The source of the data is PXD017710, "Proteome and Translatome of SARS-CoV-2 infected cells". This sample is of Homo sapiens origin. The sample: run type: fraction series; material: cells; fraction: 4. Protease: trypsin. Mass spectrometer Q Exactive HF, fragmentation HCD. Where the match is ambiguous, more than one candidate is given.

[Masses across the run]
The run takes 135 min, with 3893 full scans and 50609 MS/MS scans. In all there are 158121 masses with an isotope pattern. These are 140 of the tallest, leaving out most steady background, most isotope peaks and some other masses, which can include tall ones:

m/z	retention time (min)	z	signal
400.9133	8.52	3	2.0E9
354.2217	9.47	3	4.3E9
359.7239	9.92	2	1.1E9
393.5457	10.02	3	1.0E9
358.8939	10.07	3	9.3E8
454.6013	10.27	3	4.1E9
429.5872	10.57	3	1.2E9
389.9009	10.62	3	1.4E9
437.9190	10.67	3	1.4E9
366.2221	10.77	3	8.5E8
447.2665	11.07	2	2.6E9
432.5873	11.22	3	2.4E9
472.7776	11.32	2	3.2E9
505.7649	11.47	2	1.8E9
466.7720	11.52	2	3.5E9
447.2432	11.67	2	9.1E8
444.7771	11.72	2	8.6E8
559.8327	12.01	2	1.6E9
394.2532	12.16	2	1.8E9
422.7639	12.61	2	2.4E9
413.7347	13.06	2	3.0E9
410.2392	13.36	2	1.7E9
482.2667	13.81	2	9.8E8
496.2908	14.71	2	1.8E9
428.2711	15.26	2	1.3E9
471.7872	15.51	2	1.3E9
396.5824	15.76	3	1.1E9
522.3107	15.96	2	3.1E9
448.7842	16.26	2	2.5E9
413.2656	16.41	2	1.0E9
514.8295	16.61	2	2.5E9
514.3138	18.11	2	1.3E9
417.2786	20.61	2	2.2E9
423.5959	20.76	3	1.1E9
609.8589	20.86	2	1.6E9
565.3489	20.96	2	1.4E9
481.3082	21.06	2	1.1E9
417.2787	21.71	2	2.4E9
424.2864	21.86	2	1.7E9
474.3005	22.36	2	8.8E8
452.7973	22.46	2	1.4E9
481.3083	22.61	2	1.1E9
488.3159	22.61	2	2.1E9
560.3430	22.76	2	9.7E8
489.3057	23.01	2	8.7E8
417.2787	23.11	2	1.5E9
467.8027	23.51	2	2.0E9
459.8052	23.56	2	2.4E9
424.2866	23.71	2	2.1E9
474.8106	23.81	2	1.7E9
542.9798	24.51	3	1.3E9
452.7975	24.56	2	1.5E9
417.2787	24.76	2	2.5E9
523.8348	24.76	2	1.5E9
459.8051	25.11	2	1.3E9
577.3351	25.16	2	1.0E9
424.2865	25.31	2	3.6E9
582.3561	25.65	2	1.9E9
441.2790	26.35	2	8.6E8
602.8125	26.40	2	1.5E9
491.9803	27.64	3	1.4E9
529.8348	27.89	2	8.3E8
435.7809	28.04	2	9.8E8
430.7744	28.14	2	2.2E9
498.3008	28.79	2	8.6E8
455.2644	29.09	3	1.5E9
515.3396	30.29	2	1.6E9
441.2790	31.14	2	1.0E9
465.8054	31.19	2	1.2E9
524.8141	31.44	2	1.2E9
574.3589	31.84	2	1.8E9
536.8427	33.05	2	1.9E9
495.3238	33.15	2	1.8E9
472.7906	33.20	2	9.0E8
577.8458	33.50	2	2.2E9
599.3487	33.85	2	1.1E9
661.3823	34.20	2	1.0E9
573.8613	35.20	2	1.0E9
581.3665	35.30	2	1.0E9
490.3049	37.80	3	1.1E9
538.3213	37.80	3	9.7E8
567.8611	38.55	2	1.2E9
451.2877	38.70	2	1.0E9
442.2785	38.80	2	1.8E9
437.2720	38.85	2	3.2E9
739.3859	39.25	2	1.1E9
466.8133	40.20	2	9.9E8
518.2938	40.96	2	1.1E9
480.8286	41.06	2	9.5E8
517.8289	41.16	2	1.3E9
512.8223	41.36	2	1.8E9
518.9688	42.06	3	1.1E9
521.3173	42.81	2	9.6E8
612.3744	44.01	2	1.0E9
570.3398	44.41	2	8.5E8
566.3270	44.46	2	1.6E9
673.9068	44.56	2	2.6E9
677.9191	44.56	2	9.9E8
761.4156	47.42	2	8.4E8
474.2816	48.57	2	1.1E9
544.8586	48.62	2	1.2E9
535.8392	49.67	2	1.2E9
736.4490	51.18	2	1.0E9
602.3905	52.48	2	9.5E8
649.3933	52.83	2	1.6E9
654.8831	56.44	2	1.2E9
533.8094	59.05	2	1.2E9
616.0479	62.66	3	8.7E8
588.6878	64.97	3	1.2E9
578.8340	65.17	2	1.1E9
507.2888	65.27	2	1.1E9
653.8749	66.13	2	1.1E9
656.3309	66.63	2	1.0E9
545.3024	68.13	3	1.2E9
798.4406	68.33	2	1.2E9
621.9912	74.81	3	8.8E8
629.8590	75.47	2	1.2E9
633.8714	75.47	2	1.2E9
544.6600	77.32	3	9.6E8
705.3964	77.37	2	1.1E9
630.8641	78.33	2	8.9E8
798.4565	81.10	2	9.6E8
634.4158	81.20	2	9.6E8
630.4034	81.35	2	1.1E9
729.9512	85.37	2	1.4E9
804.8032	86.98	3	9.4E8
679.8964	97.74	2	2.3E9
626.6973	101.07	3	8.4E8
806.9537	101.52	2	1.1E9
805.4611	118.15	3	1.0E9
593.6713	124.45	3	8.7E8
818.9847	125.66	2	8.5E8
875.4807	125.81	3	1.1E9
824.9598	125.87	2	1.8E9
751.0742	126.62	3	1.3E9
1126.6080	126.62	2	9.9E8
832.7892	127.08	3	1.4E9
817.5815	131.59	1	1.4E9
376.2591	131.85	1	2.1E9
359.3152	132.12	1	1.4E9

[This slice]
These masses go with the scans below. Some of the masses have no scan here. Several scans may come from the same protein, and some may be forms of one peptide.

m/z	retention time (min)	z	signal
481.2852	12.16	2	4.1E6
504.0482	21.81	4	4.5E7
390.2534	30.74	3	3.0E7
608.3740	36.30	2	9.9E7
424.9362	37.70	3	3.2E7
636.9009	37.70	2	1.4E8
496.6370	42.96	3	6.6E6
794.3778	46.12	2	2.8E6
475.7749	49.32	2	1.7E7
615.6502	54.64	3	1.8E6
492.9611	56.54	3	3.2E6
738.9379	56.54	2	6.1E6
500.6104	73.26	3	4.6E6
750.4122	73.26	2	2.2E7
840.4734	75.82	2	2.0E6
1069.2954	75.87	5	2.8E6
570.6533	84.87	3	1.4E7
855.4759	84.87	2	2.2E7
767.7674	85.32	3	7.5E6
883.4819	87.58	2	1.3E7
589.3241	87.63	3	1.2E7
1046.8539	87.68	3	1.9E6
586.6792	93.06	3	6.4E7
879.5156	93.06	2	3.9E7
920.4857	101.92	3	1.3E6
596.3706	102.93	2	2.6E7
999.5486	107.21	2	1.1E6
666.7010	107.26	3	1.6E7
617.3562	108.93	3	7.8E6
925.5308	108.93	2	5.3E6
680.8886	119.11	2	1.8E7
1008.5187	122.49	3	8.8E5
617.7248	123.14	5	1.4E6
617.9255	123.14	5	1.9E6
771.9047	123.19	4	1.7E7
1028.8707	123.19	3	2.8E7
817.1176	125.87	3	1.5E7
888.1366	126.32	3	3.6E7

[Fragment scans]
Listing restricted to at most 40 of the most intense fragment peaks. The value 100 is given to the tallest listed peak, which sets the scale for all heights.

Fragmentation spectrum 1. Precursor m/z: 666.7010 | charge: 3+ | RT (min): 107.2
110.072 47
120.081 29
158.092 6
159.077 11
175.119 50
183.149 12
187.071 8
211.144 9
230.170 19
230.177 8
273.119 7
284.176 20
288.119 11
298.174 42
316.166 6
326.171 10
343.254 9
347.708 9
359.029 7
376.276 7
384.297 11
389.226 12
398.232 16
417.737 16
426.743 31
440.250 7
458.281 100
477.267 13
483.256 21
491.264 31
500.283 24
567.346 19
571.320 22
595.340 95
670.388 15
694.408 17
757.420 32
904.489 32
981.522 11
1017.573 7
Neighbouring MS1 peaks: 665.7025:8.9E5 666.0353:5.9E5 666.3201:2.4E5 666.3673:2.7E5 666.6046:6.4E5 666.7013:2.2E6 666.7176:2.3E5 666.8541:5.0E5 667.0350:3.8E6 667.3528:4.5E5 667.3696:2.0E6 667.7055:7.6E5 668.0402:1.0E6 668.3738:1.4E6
Top hit: [+229.1629]-IDHVTGEIFSVAPLDR [high]
From: Cadherin-17 (CDH17, Q12864)
Ions assigned: 110.072 = immonium H, 120.081 = immonium F, 158.092 = y1-NH3, 159.077 = internal TG, 175.119 = y1, 183.149 = internal PL-CO, 187.071 = internal GE, 211.144 = internal PL, 230.170 = whole tag, 273.119 = y2-NH3, 288.119 = internal TGE, 298.174 = b3^2, 326.171 = internal PLD, 343.254 = b1, 347.708 = b4^2, 389.226 = b5-H2O^2, 398.232 = b5^2, 417.737 = b6-H2O^2, 426.743 = b6^2, 458.281 = b2, 483.256 = y4-NH3, 491.264 = b7^2, 500.283 = y4, 567.346 = a3, 571.320 = y5, 595.340 = b3, 670.388 = y6, 694.408 = b4, 757.420 = y7, 904.489 = y8, 981.522 = b7, 1017.573 = y9

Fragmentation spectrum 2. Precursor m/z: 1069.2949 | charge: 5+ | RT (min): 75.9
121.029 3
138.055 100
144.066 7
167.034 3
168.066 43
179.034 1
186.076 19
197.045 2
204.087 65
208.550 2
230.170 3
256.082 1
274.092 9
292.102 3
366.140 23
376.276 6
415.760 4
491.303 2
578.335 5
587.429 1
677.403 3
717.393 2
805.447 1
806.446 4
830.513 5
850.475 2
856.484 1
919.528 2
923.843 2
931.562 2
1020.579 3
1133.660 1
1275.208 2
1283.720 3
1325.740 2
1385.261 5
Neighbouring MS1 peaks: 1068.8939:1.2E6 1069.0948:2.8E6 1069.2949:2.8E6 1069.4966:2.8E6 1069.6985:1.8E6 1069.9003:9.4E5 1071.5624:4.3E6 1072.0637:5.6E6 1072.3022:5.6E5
Top hit: [+229.1629]-K[+229.1629]QDTPQYNLTIEVSDK[+229.1629] with an N-glycan of about 2774 Da, composition not settled, taking the precursor as the M+2 isotope peak [fairly high]
From: Cadherin-17 (CDH17, Q12864)
Ions assigned: 138.055 = oxonium HexNAc fragment, 144.066 = oxonium HexNAc fragment, 168.066 = oxonium HexNAc-2H2O, 186.076 = oxonium HexNAc-H2O, 204.087 = oxonium HexNAc, 230.170 = whole tag, 274.092 = oxonium NeuAc-H2O, 292.102 = oxonium NeuAc, 366.140 = oxonium HexHexNAc, 376.276 = y1, 415.760 = b3^2, 491.303 = y2, 578.335 = y3, 587.429 = b1, 677.403 = y4, 717.393 = b8^2, 806.446 = y5, 830.513 = b3, 919.528 = y6, 923.843 = Y1^3, 931.562 = b4, 1020.579 = y7, 1133.660 = y8, 1283.720 = Y0^2, 1385.261 = Y1^2

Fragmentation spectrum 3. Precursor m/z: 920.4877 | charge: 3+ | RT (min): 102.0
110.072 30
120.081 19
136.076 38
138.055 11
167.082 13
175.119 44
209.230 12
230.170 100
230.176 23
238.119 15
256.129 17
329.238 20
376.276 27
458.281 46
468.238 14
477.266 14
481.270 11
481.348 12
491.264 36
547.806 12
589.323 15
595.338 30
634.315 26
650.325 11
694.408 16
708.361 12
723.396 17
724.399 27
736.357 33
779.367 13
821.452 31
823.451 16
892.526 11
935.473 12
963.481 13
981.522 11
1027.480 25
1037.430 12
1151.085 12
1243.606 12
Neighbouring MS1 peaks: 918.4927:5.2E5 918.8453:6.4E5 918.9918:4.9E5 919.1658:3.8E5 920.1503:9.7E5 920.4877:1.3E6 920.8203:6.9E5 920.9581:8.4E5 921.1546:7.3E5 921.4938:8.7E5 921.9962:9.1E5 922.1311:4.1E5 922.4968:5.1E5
Top hit: [+229.1629]-IDHVTGEIFSVAPLDREAGSPYR as its M+1 isotope [fairly high]
From: Cadherin-17 (CDH17, Q12864)
Ions assigned: 110.072 = immonium H, 120.081 = immonium F, 136.076 = immonium Y, 175.119 = y1, 230.170 = whole tag, 458.281 = b2, 468.238 = y8^2, 491.264 = b7^2, 547.806 = b8^2, 595.338 = b3, 650.325 = y6, 694.408 = b4, 779.367 = y7, 935.473 = y8, 981.522 = b7, 1151.085 = y21^2, 1243.606 = y11-NH3

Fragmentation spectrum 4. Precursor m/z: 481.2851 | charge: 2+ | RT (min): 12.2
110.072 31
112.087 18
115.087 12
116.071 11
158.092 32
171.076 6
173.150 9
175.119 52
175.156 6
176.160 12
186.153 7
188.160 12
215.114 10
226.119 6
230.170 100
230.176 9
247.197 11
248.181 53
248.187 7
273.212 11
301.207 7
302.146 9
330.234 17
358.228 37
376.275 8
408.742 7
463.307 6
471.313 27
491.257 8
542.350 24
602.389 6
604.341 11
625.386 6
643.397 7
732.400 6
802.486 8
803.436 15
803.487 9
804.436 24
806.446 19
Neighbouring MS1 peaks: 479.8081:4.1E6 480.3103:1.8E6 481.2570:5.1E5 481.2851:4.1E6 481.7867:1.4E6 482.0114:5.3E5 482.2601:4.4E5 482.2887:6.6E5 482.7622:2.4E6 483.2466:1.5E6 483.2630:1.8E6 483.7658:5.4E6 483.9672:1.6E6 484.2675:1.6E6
Top hit: [+229.1629]-QLATSGR [high]
From: Nonsense-mediated mRNA decay factor SMG5 (SMG5, Q9UPR3)
Ions assigned: 112.087 = immonium R-NH3, 158.092 = y1-NH3, 175.119 = y1, 215.114 = y2-NH3, 230.170 = whole tag, 302.146 = y3-NH3, 330.234 = a1, 358.228 = b1, 471.313 = b2, 491.257 = y5, 542.350 = b3, 604.341 = y6, 625.386 = b4-H2O, 643.397 = b4

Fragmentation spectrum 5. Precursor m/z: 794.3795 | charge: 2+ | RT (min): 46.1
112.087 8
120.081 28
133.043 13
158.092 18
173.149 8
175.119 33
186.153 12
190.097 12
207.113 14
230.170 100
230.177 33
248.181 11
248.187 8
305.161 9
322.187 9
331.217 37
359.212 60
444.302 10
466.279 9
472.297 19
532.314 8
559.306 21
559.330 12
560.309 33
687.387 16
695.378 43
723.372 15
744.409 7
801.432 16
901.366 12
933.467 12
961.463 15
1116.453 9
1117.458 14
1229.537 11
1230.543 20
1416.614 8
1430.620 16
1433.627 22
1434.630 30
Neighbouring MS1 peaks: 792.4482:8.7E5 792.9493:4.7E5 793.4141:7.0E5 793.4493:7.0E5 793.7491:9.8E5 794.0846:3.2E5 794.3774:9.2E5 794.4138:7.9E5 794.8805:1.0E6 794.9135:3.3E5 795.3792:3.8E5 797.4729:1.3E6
Top hit: [+229.1629]-ELSQGGC[+57.0215]MSSFR [high]
From: Transmembrane protein 209 (TMEM209, Q96SK2)
Ions assigned: 112.087 = immonium R-NH3, 120.081 = immonium F, 133.043 = immonium C(cam), 158.092 = y1-NH3, 175.119 = y1, 230.170 = whole tag, 305.161 = y2-NH3, 322.187 = y2, 331.217 = a1, 359.212 = b1, 444.302 = a2, 472.297 = b2, 559.330 = b3, 687.387 = b4, 744.409 = b5, 801.432 = b6, 901.366 = y8, 933.467 = a7, 961.463 = b7, 1116.453 = y10, 1229.537 = y11

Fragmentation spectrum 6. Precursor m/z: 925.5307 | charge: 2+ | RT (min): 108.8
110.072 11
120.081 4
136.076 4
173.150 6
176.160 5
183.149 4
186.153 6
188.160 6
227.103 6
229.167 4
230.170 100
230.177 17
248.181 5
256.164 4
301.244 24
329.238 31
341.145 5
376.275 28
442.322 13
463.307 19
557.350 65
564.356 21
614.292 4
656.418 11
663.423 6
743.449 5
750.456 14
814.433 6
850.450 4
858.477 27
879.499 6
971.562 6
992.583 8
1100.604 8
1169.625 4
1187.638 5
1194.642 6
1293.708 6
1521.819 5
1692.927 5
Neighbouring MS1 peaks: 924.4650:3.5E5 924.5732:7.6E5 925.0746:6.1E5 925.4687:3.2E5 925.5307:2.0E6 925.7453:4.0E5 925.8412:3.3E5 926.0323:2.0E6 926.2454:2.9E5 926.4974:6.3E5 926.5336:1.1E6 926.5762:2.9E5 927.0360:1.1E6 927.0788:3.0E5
Top hit: [+229.1629]-VLDVSDLESVTSK[+229.1629] [high]
From: Protein phosphatase Slingshot homolog 3 (SSH3, Q8TE77)
Ions assigned: 230.170 = whole tag, 301.244 = a1, 329.238 = b1, 376.275 = y1, 442.322 = b2, 463.307 = y2, 557.350 = b3, 564.356 = y3, 656.418 = b4, 663.423 = y4, 743.449 = b5, 750.456 = y5, 858.477 = b6, 879.499 = y6, 971.562 = b7, 992.583 = y7, 1100.604 = b8, 1169.625 = b9-H2O, 1187.638 = b9, 1194.642 = y9, 1293.708 = y10, 1521.819 = y12

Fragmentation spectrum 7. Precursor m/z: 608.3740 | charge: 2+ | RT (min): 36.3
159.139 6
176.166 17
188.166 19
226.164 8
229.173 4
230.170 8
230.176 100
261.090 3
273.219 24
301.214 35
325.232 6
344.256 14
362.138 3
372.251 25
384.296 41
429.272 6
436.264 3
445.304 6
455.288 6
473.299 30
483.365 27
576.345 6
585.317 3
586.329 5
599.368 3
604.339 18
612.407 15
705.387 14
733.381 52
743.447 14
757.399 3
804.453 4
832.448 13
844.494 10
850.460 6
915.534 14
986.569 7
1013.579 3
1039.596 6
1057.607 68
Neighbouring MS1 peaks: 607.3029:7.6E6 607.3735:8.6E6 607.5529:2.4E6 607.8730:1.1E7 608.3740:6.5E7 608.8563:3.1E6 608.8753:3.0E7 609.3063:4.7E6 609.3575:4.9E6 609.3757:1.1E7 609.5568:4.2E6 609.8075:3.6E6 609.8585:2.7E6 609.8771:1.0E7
Top hit: not identified

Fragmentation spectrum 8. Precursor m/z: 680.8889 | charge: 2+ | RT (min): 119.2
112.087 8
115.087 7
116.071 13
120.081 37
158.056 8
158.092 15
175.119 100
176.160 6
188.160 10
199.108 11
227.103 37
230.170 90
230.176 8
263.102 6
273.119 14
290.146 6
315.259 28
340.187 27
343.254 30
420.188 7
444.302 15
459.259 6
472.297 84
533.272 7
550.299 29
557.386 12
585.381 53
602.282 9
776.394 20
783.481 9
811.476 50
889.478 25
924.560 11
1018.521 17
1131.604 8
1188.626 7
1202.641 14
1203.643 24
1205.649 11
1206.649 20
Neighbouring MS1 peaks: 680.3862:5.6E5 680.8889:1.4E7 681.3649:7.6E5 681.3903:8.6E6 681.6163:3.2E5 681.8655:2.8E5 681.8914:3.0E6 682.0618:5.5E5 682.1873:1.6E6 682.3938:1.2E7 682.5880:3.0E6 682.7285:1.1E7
Top hit: [+229.1629]-IELPELFDR [high]
From: Tyrosine--tRNA ligase, mitochondrial (YARS2, Q9Y2Z4)
Ions assigned: 112.087 = immonium R-NH3, 120.081 = immonium F, 158.092 = y1-NH3, 175.119 = y1, 199.108 = internal PE-CO, 227.103 = internal PE, 230.170 = whole tag, 263.102 = internal FD, 273.119 = y2-NH3, 290.146 = y2, 315.259 = a1, 340.187 = internal ELP, 343.254 = b1, 420.188 = y3-NH3, 444.302 = a2, 472.297 = b2, 533.272 = y4-NH3, 550.299 = y4, 557.386 = a3, 585.381 = b3, 602.282 = internal PELFD, 776.394 = y6, 783.481 = a5, 811.476 = b5, 889.478 = y7, 924.560 = b6, 1018.521 = y8

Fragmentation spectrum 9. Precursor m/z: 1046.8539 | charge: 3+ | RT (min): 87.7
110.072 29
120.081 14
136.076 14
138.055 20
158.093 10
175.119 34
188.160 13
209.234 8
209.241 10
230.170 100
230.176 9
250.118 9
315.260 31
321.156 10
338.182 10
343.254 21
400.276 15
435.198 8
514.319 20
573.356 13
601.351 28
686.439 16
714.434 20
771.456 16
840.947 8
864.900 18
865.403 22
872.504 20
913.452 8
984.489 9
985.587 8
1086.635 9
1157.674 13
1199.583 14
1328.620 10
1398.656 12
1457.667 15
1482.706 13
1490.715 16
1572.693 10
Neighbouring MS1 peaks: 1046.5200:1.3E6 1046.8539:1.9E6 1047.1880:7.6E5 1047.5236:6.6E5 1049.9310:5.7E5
Top hit: [+229.1629]-LGNSIGTLTAHDRDEENTANSFLNYR as its M+1 isotope [high]
From: Cadherin-17 (CDH17, Q12864)
Ions assigned: 110.072 = immonium H, 120.081 = immonium F, 136.076 = immonium Y, 158.093 = y1-NH3, 175.119 = y1, 230.170 = whole tag, 315.260 = a1, 321.156 = y2-NH3, 338.182 = y2, 343.254 = b1, 400.276 = b2, 435.198 = y3-NH3, 514.319 = b3, 573.356 = a4, 601.351 = b4, 686.439 = a5, 714.434 = b5, 771.456 = b6, 840.947 = b14^2, 864.900 = y14^2, 865.403 = y14^2 iso1, 872.504 = b7, 913.452 = y7, 984.489 = y8, 985.587 = b8, 1086.635 = b9, 1157.674 = b10, 1199.583 = y10, 1328.620 = y11, 1457.667 = y12, 1572.693 = y13

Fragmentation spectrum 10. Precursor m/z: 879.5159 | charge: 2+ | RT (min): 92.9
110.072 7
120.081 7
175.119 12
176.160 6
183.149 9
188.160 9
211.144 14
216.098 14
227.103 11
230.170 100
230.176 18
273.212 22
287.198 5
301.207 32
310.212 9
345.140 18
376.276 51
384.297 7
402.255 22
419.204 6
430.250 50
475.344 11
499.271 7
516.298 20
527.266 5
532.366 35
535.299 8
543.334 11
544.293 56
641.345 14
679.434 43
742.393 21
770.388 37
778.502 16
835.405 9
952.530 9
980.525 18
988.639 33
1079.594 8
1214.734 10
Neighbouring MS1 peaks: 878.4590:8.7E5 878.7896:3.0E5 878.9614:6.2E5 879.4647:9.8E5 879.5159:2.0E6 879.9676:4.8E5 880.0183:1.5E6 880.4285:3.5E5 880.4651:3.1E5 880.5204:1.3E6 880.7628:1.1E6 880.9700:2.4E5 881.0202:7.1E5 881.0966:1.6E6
Top hit: [+229.1629]-AENPEPLVFGVK[+229.1629] [high]
From: Cadherin-17 (CDH17, Q12864)
Ions assigned: 120.081 = immonium F, 183.149 = internal PL-CO, 211.144 = internal PL, 227.103 = internal PE, 230.170 = whole tag, 273.212 = a1, 301.207 = b1, 310.212 = internal PLV, 376.276 = y1, 402.255 = a2, 430.250 = b2, 475.344 = y2, 516.298 = a3, 527.266 = b3-NH3, 532.366 = y3, 544.293 = b3, 641.345 = b4, 679.434 = y4, 742.393 = a5, 770.388 = b5, 778.502 = y5, 952.530 = a7, 980.525 = b7, 988.639 = y7, 1079.594 = b8, 1214.734 = y9

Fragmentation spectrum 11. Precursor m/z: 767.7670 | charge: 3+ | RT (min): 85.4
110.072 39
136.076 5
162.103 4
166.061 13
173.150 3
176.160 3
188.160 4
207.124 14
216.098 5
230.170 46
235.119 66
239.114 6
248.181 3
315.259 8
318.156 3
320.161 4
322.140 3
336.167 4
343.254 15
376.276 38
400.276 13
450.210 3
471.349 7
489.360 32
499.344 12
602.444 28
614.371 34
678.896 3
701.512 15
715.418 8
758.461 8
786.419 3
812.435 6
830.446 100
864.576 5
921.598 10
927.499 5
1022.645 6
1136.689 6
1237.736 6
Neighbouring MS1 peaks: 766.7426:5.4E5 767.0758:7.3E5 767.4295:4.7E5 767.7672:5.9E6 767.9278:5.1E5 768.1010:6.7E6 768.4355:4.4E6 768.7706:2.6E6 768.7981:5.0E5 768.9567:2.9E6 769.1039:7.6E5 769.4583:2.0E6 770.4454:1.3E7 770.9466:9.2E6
Top hit: [+229.1629]-LGVDTDPHTNTGYVIIK[+229.1629] [high]
From: Cadherin-17 (CDH17, Q12864)
Ions assigned: 110.072 = immonium H, 136.076 = immonium Y, 207.124 = internal PH-CO, 216.098 = internal TN, 230.170 = whole tag, 235.119 = internal PH, 239.114 = internal HT, 315.259 = a1, 318.156 = internal PHT-H2O, 320.161 = internal GYV, 322.140 = internal TGY, 336.167 = internal PHT, 343.254 = b1, 376.276 = y1, 400.276 = b2, 450.210 = internal PHTN, 471.349 = a3, 489.360 = y2, 499.344 = b3, 602.444 = y3, 614.371 = b4, 678.896 = y10-H2O^2, 701.512 = y4, 715.418 = b5, 812.435 = b6-H2O, 830.446 = b6, 864.576 = y5, 921.598 = y6, 927.499 = b7, 1022.645 = y7, 1136.689 = y8, 1237.736 = y9

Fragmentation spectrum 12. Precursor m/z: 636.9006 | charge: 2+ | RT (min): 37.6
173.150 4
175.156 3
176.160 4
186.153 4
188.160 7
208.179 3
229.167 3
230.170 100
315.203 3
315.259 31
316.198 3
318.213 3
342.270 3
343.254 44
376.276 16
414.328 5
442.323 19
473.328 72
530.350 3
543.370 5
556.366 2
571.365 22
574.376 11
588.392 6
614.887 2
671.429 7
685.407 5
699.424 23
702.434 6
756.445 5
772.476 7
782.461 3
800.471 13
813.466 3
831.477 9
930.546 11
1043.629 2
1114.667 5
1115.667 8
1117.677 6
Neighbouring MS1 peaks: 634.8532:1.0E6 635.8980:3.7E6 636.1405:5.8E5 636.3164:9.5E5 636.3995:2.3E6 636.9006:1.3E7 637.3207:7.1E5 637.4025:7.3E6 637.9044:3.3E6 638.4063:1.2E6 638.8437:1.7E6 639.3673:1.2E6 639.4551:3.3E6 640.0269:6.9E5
Top hit: [+229.1629]-IVEQTPK[+229.1629] [high]
From: Cadherin-17 (CDH17, Q12864)
Ions assigned: 230.170 = whole tag, 315.259 = a1, 343.254 = b1, 376.276 = y1, 414.328 = a2, 442.323 = b2, 473.328 = y2, 543.370 = a3, 556.366 = y3-H2O, 571.365 = b3, 574.376 = y3, 671.429 = a4, 685.407 = y4-NH3, 699.424 = b4, 702.434 = y4, 772.476 = a5, 782.461 = b5-H2O, 800.471 = b5, 813.466 = y5-H2O, 831.477 = y5, 930.546 = y6

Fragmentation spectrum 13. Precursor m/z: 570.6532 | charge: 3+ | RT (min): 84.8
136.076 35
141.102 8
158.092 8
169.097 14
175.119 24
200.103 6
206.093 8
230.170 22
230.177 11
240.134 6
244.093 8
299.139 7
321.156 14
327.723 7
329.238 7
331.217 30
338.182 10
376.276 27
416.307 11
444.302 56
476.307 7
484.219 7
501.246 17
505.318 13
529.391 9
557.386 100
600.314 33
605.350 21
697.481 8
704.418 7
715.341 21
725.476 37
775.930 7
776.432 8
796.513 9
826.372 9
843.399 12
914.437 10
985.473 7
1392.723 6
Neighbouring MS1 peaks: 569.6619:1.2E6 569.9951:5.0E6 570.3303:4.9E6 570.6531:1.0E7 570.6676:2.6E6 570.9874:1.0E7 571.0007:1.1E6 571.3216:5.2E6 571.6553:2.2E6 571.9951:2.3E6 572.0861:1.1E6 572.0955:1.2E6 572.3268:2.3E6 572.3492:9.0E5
Top hit: [+229.1629]-TILPAAAQDVYYR [high]
From: Dolichyl-diphosphooligosaccharide--protein glycosyltransferase subunit 1 (RPN1, P04843)
Ions assigned: 136.076 = immonium Y, 141.102 = internal PA-CO, 158.092 = y1-NH3, 169.097 = internal PA, 175.119 = y1, 200.103 = internal AQ, 230.170 = whole tag, 240.134 = internal PAA, 244.093 = internal QD, 321.156 = y2-NH3, 331.217 = b1, 338.182 = y2, 416.307 = a2, 444.302 = b2, 484.219 = y3-NH3, 501.246 = y3, 529.391 = a3, 557.386 = b3, 600.314 = y4, 697.481 = a5, 715.341 = y5, 725.476 = b5, 796.513 = b6, 826.372 = y6-NH3, 843.399 = y6, 914.437 = y7, 985.473 = y8

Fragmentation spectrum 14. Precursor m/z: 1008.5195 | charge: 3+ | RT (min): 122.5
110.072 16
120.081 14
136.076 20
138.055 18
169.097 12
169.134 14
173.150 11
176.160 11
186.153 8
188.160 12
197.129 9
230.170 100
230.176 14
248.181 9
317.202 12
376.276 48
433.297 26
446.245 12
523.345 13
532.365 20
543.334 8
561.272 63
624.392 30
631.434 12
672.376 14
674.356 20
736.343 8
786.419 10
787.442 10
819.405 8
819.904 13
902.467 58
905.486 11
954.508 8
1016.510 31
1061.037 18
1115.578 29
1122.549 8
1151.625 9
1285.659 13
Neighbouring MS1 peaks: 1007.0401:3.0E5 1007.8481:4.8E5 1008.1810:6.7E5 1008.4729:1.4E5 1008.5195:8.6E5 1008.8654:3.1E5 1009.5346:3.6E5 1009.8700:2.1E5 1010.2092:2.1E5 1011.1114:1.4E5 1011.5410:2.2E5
Top hit: [+229.1629]-SEDLLDYGPFRDVPAYSQDTFK[+229.1629] as its M+2 isotope [high]
From: Dolichyl-diphosphooligosaccharide--protein glycosyltransferase subunit 1 (RPN1, P04843)
Ions assigned: 120.081 = immonium F, 136.076 = immonium Y, 169.097 = internal PA, 169.134 = internal VP-CO, 197.129 = internal VP, 230.170 = whole tag, 317.202 = b1, 376.276 = y1, 446.245 = b2, 523.345 = y2, 561.272 = b3, 624.392 = y3, 674.356 = b4, 787.442 = b5, 819.405 = b12^2, 819.904 = b12^2 iso1, 902.467 = b6, 954.508 = y6, 1122.549 = b8, 1285.659 = y9

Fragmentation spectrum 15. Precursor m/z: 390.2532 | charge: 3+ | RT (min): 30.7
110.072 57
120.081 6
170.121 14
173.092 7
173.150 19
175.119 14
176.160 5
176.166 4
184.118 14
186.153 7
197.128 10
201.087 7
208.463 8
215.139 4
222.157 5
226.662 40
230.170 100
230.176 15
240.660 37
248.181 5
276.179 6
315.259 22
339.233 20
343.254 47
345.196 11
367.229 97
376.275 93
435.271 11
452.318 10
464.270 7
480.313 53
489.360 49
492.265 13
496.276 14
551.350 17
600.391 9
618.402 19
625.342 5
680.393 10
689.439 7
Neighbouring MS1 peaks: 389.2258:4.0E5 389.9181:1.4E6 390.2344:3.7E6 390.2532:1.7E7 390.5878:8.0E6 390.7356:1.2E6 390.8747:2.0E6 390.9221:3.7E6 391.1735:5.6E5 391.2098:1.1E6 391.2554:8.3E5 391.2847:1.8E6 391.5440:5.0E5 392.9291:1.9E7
Top hit: [+229.1629]-GPQPALK[+229.1629] [medium]
From: Protein phosphatase Slingshot homolog 3 (SSH3, Q8TE77), if the peptide is right
Ions assigned: 230.170 = whole tag, 376.275 = y1, 489.360 = y2, 680.393 = b5

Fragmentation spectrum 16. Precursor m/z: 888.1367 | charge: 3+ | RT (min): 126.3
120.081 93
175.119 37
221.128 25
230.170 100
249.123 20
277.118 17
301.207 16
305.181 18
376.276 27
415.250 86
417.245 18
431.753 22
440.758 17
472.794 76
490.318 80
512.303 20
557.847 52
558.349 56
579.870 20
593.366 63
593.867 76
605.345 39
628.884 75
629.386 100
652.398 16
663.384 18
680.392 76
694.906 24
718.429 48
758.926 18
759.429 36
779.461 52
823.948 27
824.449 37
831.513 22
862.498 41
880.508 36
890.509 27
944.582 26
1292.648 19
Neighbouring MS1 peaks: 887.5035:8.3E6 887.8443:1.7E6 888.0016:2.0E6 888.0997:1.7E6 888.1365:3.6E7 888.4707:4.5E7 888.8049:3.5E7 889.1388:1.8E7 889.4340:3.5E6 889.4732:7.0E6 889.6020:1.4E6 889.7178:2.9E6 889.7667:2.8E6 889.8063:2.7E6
Top hit: [+229.1629]-ANPPAVTFELTGETDNIFVIER [high]
From: Cadherin-17 (CDH17, Q12864)
Ions assigned: 120.081 = immonium F, 175.119 = y1, 230.170 = whole tag, 301.207 = b1, 415.250 = b2, 417.245 = y3, 512.303 = b3, 652.398 = a5, 663.384 = y5, 680.392 = b5, 779.461 = b6, 862.498 = b7-H2O, 880.508 = b7, 890.509 = y7, 1292.648 = y11

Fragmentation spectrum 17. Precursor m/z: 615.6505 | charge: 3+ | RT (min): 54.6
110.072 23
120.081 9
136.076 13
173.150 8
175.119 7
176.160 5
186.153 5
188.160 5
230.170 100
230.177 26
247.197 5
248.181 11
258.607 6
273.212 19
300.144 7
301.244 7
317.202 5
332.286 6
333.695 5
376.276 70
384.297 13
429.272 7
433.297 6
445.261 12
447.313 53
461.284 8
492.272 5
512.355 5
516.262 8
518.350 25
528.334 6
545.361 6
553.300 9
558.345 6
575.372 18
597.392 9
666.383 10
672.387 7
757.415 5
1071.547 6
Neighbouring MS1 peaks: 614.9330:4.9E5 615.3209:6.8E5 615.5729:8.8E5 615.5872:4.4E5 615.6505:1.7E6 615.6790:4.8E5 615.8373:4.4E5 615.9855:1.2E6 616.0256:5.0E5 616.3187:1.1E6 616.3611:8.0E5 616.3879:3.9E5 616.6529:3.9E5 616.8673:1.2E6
Top hit: no confident match

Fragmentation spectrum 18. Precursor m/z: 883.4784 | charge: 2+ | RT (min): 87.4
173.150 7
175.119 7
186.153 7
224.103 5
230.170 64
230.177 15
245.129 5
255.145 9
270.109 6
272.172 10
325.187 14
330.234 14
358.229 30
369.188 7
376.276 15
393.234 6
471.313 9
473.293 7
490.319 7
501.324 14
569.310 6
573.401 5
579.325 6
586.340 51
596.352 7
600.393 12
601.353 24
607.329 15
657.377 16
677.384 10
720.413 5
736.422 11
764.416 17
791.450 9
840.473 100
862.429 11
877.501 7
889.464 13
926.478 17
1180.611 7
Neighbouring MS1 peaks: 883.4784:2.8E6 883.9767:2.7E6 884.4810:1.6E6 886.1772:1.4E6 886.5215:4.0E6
Top hit: [+229.1629]-QIDAPGDPFPLNPR [high]
From: Pre-rRNA-processing protein TSR1 homolog (TSR1, Q2NL82)
Ions assigned: 175.119 = y1, 230.170 = whole tag, 245.129 = internal PF, 255.145 = y2-NH3, 270.109 = internal PGD, 272.172 = y2, 325.187 = internal PLN, 330.234 = a1, 358.229 = b1, 369.188 = y3-NH3, 471.313 = b2, 569.310 = b3-NH3, 579.325 = y5-NH3, 586.340 = b3, 596.352 = y5, 657.377 = b4, 736.422 = b5-H2O, 840.473 = y7, 926.478 = b7, 1180.611 = y11

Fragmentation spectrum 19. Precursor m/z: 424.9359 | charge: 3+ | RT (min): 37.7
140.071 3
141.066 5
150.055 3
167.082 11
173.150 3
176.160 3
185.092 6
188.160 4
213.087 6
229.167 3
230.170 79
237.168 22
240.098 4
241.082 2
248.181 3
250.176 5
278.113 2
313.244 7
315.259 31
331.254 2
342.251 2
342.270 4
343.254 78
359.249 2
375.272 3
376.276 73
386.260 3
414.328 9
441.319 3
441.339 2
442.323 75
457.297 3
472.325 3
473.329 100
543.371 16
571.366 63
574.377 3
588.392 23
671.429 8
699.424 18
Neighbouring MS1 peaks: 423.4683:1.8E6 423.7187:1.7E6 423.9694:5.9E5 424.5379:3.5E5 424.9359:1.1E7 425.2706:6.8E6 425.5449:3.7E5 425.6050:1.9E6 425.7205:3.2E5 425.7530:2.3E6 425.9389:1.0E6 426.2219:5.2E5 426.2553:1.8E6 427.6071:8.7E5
The same neutral mass as scan 12, in a different charge state and at about the same time. The peaks in common include that scan's b1, b2, b3, b4, y1, y2 and y3.
Top hit: [+229.1629]-IVEQTPK[+229.1629] [high]
From: Cadherin-17 (CDH17, Q12864)
Ions assigned: 230.170 = whole tag, 237.168 = y2^2, 315.259 = a1, 343.254 = b1, 359.249 = y1-NH3, 376.276 = y1, 414.328 = a2, 442.323 = b2, 473.329 = y2, 543.371 = a3, 571.366 = b3, 574.377 = y3, 671.429 = a4, 699.424 = b4

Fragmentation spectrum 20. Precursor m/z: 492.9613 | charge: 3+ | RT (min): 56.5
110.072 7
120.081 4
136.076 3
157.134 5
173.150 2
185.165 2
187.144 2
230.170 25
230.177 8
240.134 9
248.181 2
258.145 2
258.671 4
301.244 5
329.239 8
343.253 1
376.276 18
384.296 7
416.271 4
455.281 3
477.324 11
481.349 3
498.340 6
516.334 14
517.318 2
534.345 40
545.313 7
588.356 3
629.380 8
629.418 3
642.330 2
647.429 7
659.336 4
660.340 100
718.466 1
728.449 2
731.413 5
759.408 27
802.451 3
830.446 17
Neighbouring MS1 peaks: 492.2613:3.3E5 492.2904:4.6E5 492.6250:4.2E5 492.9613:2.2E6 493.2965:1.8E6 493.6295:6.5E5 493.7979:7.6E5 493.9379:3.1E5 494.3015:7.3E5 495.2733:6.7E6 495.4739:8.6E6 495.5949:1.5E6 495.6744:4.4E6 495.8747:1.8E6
Top hit: [+229.1629]-VSEDVAIGTK[+229.1629] [high]
From: Cadherin-17 (CDH17, Q12864)
Ions assigned: 230.170 = whole tag, 258.671 = y3-H2O^2, 301.244 = a1, 329.239 = b1, 376.276 = y1, 416.271 = b2, 477.324 = y2, 516.334 = y3-H2O, 517.318 = a3, 534.345 = y3, 545.313 = b3, 629.418 = y4-H2O, 642.330 = b4-H2O, 647.429 = y4, 660.340 = b4, 718.466 = y5, 731.413 = a5, 759.408 = b5, 802.451 = a6, 830.446 = b6

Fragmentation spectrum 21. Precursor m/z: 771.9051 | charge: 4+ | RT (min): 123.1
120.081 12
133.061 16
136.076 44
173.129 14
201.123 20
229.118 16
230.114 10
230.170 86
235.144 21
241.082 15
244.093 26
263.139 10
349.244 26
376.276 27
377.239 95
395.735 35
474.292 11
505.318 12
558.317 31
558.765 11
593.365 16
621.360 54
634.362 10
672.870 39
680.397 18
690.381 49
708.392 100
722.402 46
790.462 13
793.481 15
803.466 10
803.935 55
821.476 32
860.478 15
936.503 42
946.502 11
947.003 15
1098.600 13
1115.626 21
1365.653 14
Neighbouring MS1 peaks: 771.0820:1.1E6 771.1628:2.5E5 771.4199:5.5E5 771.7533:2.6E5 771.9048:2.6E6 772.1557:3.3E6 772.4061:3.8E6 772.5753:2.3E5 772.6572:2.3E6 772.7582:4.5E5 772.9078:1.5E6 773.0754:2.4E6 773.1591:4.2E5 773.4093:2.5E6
Top hit: [+229.1629]-FPFSIDQEGDIYVTQPLDREEK[+229.1629] [high]
From: Cadherin-17 (CDH17, Q12864)
Ions assigned: 120.081 = immonium F, 136.076 = immonium Y, 173.129 = internal SI-CO, 201.123 = internal SI, 229.118 = internal ID, 230.114 = internal TQ, 230.170 = whole tag, 235.144 = internal YV-CO, 244.093 = internal DQ, 263.139 = internal YV, 349.244 = a1, 376.276 = y1, 377.239 = b1, 395.735 = y4^2, 474.292 = b2, 505.318 = y2, 558.317 = y7^2, 593.365 = a3, 621.360 = b3, 634.362 = y3, 672.870 = y9^2, 680.397 = a4, 690.381 = b4-H2O, 708.392 = b4, 722.402 = y10^2, 790.462 = y4, 793.481 = a5, 803.466 = b5-H2O, 803.935 = y11^2, 821.476 = b5, 860.478 = y12^2, 936.503 = b6, 946.502 = y14^2, 947.003 = y14^2 iso1, 1098.600 = y7-NH3, 1115.626 = y7, 1365.653 = b10

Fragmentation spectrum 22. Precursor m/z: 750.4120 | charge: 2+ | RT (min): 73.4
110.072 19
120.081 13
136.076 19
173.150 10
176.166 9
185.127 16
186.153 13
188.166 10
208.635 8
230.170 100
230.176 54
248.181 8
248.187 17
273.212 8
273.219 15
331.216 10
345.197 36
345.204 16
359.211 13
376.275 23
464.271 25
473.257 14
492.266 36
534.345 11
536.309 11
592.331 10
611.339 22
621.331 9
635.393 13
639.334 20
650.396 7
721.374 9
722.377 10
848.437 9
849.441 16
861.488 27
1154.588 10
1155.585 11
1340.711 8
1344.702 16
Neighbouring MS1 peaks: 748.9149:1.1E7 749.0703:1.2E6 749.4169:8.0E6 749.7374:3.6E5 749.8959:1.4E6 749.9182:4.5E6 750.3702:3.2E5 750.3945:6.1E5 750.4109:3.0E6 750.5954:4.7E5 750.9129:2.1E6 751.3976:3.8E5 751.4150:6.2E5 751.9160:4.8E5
Top hit: [+229.1629]-DFFPETGTK[+229.1629] [high]
From: Tyrosine--tRNA ligase, mitochondrial (YARS2, Q9Y2Z4)
Ions assigned: 120.081 = immonium F, 230.170 = whole tag, 345.197 = b1, 376.275 = y1, 464.271 = a2, 492.266 = b2, 534.345 = y3, 611.339 = a3, 635.393 = y4, 639.334 = b3, 861.488 = y6

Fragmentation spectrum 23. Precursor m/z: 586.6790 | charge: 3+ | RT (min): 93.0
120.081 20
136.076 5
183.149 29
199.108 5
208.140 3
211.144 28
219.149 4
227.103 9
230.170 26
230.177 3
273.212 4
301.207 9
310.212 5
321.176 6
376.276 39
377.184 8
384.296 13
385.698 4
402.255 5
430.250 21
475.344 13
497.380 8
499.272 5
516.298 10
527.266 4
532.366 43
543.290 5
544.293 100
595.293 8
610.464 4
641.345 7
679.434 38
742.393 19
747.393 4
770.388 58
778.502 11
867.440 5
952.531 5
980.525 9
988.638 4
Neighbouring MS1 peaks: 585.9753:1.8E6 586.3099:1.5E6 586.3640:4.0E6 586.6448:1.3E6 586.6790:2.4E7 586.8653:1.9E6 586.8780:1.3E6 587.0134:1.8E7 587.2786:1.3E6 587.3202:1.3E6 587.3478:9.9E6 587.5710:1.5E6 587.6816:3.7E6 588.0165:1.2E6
Same neutral mass as scan 10, at another charge and at about the same time. Shared peaks include scan 10's b5, b7, y1, y2, y3, y4, y5 and y7.
Top hit: [+229.1629]-AENPEPLVFGVK[+229.1629] [high]
From: Cadherin-17 (CDH17, Q12864)
Ions assigned: 120.081 = immonium F, 183.149 = internal PL-CO, 199.108 = internal PE-CO, 211.144 = internal PL, 227.103 = internal PE, 230.170 = whole tag, 273.212 = a1, 301.207 = b1, 310.212 = internal PLV, 376.276 = y1, 402.255 = a2, 430.250 = b2, 475.344 = y2, 516.298 = a3, 527.266 = b3-NH3, 532.366 = y3, 544.293 = b3, 641.345 = b4, 679.434 = y4, 742.393 = a5, 770.388 = b5, 778.502 = y5, 867.440 = b6, 952.531 = a7, 980.525 = b7, 988.638 = y7

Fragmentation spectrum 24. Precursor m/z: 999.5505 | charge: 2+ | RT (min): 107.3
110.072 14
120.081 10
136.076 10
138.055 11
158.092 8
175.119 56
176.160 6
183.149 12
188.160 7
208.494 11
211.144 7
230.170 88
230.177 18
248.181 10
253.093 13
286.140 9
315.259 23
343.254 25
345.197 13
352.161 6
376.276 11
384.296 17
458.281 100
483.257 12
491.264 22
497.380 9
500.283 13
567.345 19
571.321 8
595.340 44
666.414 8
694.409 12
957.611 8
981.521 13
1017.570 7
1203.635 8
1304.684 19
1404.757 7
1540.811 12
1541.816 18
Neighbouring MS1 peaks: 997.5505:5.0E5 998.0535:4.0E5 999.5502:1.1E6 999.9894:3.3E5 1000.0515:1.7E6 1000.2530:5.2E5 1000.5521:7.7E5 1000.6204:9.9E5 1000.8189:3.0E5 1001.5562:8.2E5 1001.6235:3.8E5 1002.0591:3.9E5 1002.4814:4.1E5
Same neutral mass as scan 1, in a different charge state and at about the same time. Shared peaks include scan 1's b2, b3, b4, b7, y1, y4, y5 and y9.
Top hit: [+229.1629]-IDHVTGEIFSVAPLDR [high]
From: Cadherin-17 (CDH17, Q12864)
Ions assigned: 110.072 = immonium H, 120.081 = immonium F, 158.092 = y1-NH3, 175.119 = y1, 183.149 = internal PL-CO, 211.144 = internal PL, 230.170 = whole tag, 253.093 = internal DH, 315.259 = a1, 343.254 = b1, 352.161 = internal DHV, 458.281 = b2, 483.257 = y4-NH3, 500.283 = y4, 567.345 = a3, 571.321 = y5, 595.340 = b3, 666.414 = a4, 694.409 = b4, 981.521 = b7, 1017.570 = y9, 1203.635 = y11, 1304.684 = y12, 1540.811 = y14, 1541.816 = y14 iso1

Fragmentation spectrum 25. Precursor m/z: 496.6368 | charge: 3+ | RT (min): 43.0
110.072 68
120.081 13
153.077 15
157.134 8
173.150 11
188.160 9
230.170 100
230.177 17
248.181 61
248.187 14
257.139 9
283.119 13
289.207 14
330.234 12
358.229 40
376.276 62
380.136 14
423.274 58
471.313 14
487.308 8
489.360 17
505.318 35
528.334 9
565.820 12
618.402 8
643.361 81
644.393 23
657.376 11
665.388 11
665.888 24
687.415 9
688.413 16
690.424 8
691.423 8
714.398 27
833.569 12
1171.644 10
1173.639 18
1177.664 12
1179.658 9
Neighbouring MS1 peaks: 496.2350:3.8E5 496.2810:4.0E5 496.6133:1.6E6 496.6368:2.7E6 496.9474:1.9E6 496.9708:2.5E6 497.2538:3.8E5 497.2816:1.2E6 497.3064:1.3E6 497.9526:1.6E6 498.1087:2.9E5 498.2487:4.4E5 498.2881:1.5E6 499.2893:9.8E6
Top hit: [+229.1629]-QIGDALREK[+229.1629] [high]
From: Alpha-aminoadipic semialdehyde dehydrogenase (ALDH7A1, P49419)
Ions assigned: 230.170 = whole tag, 330.234 = a1, 358.229 = b1, 376.276 = y1, 423.274 = y5^2, 471.313 = b2, 487.308 = y2-H2O, 505.318 = y2, 528.334 = b3, 643.361 = b4, 644.393 = y3-NH3, 714.398 = b5

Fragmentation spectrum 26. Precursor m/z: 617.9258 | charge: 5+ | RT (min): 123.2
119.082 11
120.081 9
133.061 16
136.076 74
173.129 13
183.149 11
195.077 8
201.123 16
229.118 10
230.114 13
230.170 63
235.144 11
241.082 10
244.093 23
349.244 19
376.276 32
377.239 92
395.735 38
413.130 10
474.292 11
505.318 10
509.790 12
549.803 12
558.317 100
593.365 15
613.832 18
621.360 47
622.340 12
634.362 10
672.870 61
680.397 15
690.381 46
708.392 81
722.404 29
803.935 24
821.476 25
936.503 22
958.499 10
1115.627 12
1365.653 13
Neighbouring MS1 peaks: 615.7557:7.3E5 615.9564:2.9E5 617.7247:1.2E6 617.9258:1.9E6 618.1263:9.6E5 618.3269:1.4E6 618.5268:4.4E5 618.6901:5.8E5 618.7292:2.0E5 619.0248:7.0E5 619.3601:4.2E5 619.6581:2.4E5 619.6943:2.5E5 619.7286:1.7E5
Top hit: [+229.1629]-FPFSIDQEGDIYVTQPLDREEK[+229.1629] as its M+1 isotope [high]
From: Cadherin-17 (CDH17, Q12864)
Ions assigned: 120.081 = immonium F, 136.076 = immonium Y, 173.129 = internal SI-CO, 201.123 = internal SI, 229.118 = internal ID, 230.114 = internal TQ, 230.170 = whole tag, 244.093 = internal DQ, 349.244 = a1, 376.276 = y1, 377.239 = b1, 395.735 = y4^2, 474.292 = b2, 505.318 = y2, 509.790 = y6^2, 549.803 = y7-NH3^2, 558.317 = y7^2, 593.365 = a3, 613.832 = y8-NH3^2, 621.360 = b3, 622.340 = y8^2, 634.362 = y3, 672.870 = y9^2, 680.397 = a4, 690.381 = b4-H2O, 708.392 = b4, 722.404 = y10^2, 803.935 = y11^2, 821.476 = b5, 936.503 = b6, 1115.627 = y7, 1365.653 = b10

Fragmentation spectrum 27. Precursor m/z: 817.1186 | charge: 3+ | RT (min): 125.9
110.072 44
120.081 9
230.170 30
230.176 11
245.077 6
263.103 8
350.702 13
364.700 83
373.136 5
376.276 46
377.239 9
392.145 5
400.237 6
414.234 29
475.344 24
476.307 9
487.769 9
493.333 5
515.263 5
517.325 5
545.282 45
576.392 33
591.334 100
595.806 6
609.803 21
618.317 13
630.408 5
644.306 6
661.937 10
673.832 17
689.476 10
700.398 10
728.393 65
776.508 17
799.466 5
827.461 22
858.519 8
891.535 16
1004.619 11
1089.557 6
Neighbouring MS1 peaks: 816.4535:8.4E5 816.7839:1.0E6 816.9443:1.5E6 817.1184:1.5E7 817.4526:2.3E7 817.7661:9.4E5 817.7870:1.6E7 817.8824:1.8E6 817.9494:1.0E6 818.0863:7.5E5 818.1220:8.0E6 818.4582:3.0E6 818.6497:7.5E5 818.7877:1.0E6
Top hit: [+229.1629]-FVDHVFDEQVIDSLTVK[+229.1629] [high]
From: Dolichyl-diphosphooligosaccharide--protein glycosyltransferase subunit 1 (RPN1, P04843)
Ions assigned: 110.072 = immonium H, 120.081 = immonium F, 230.170 = whole tag, 245.077 = internal DE, 263.103 = internal FD, 364.700 = b4^2, 373.136 = internal DEQ, 376.276 = y1, 377.239 = b1, 392.145 = internal FDE, 414.234 = b5^2, 475.344 = y2, 476.307 = b2, 487.769 = b6^2, 545.282 = b7^2, 576.392 = y3, 591.334 = b3, 609.803 = b8^2, 673.832 = b9^2, 689.476 = y4, 700.398 = a4, 728.393 = b4, 776.508 = y5, 799.466 = a5, 827.461 = b5, 891.535 = y6, 1004.619 = y7, 1089.557 = b7

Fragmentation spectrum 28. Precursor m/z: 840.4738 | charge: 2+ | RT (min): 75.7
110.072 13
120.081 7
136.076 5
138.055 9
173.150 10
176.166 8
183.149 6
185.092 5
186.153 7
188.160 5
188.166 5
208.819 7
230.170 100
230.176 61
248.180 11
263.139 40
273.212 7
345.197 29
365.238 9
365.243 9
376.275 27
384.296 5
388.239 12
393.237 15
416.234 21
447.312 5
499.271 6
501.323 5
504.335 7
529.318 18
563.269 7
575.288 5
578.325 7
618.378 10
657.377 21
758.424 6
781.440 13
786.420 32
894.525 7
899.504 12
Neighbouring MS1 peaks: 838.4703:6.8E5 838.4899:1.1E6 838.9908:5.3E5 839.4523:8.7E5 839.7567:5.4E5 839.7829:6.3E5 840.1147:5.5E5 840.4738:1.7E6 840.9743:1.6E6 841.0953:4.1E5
Top hit: [+229.1629]-DALQEIYNQK[+229.1629] [high]
From: 1-acyl-sn-glycerol-3-phosphate acyltransferase gamma (AGPAT3, Q9NRZ7)
Ions assigned: 136.076 = immonium Y, 230.170 = whole tag, 345.197 = b1, 376.275 = y1, 388.239 = a2, 416.234 = b2, 501.323 = a3, 504.335 = y2, 529.318 = b3, 618.378 = y3, 657.377 = b4, 758.424 = a5, 781.440 = y4, 786.420 = b5, 894.525 = y5, 899.504 = b6

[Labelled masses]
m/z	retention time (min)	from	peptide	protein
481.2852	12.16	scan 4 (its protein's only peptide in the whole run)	[+229.1629]-QLATSGR	SMG5 (rests on one peptide)
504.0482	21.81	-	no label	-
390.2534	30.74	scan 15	[+229.1629]-GPQPALK[+229.1629] (uncertain)	SSH3, if the peptide is right
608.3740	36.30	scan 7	no label	-
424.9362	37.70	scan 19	[+229.1629]-IVEQTPK[+229.1629]	CDH17
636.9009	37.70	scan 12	[+229.1629]-IVEQTPK[+229.1629]	CDH17
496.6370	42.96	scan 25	[+229.1629]-QIGDALREK[+229.1629]	ALDH7A1
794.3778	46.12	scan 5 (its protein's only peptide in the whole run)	[+229.1629]-ELSQGGC[+57.0215]MSSFR	TMEM209 (rests on one peptide)
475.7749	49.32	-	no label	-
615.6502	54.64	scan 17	no label	-
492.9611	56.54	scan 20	[+229.1629]-VSEDVAIGTK[+229.1629]	CDH17
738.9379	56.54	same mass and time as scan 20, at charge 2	[+229.1629]-VSEDVAIGTK[+229.1629]	CDH17
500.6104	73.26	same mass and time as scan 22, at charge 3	[+229.1629]-DFFPETGTK[+229.1629]	YARS2
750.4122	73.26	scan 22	[+229.1629]-DFFPETGTK[+229.1629]	YARS2
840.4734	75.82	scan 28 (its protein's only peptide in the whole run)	[+229.1629]-DALQEIYNQK[+229.1629]	AGPAT3 (rests on one peptide)
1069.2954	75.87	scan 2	[+229.1629]-K[+229.1629]QDTPQYNLTIEVSDK[+229.1629] with an N-glycan of about 2774 Da, composition not settled, taking the precursor as the M+2 isotope peak	CDH17
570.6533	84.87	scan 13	[+229.1629]-TILPAAAQDVYYR	RPN1
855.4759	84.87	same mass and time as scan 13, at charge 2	[+229.1629]-TILPAAAQDVYYR	RPN1
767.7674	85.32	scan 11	[+229.1629]-LGVDTDPHTNTGYVIIK[+229.1629]	CDH17
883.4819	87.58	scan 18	[+229.1629]-QIDAPGDPFPLNPR	TSR1
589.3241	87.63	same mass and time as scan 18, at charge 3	[+229.1629]-QIDAPGDPFPLNPR	TSR1
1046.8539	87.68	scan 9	[+229.1629]-LGNSIGTLTAHDRDEENTANSFLNYR as its M+1 isotope	CDH17
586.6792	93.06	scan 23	[+229.1629]-AENPEPLVFGVK[+229.1629]	CDH17
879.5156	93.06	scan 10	[+229.1629]-AENPEPLVFGVK[+229.1629]	CDH17
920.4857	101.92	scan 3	[+229.1629]-IDHVTGEIFSVAPLDREAGSPYR as its M+1 isotope	CDH17
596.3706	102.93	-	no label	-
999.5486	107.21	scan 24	[+229.1629]-IDHVTGEIFSVAPLDR	CDH17
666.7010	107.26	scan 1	[+229.1629]-IDHVTGEIFSVAPLDR	CDH17
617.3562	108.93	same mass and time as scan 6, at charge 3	[+229.1629]-VLDVSDLESVTSK[+229.1629]	SSH3
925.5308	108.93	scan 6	[+229.1629]-VLDVSDLESVTSK[+229.1629]	SSH3
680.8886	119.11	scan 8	[+229.1629]-IELPELFDR	YARS2
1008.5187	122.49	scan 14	[+229.1629]-SEDLLDYGPFRDVPAYSQDTFK[+229.1629] as its M+2 isotope	RPN1
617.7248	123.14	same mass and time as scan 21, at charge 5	[+229.1629]-FPFSIDQEGDIYVTQPLDREEK[+229.1629]	CDH17
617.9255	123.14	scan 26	[+229.1629]-FPFSIDQEGDIYVTQPLDREEK[+229.1629] as its M+1 isotope	CDH17
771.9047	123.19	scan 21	[+229.1629]-FPFSIDQEGDIYVTQPLDREEK[+229.1629]	CDH17
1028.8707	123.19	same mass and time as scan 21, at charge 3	[+229.1629]-FPFSIDQEGDIYVTQPLDREEK[+229.1629]	CDH17
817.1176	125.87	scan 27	[+229.1629]-FVDHVFDEQVIDSLTVK[+229.1629]	RPN1
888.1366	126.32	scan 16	[+229.1629]-ANPPAVTFELTGETDNIFVIER	CDH17

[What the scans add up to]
- Scans 1, 2, 3, 9, 10, 11, 12, 16, 19, 20, 21, 23, 24 and 26: 10 peptides of Cadherin-17 (CDH17, Q12864). These scans cover residues 53-74, 282-303, 355-387, 412-427, 500-516, 533-544, 575-584 and 612-634 of its 832 residues.
- Scans 8 and 22: 2 peptides of Tyrosine--tRNA ligase, mitochondrial (YARS2, Q9Y2Z4). These scans cover residues 50-67 of its 477 residues.
- Scans 13, 14 and 27: 3 peptides of Dolichyl-diphosphooligosaccharide--protein glycosyltransferase subunit 1 (RPN1, P04843). These scans cover residues 194-215, 282-294 and 355-371 of its 607 residues.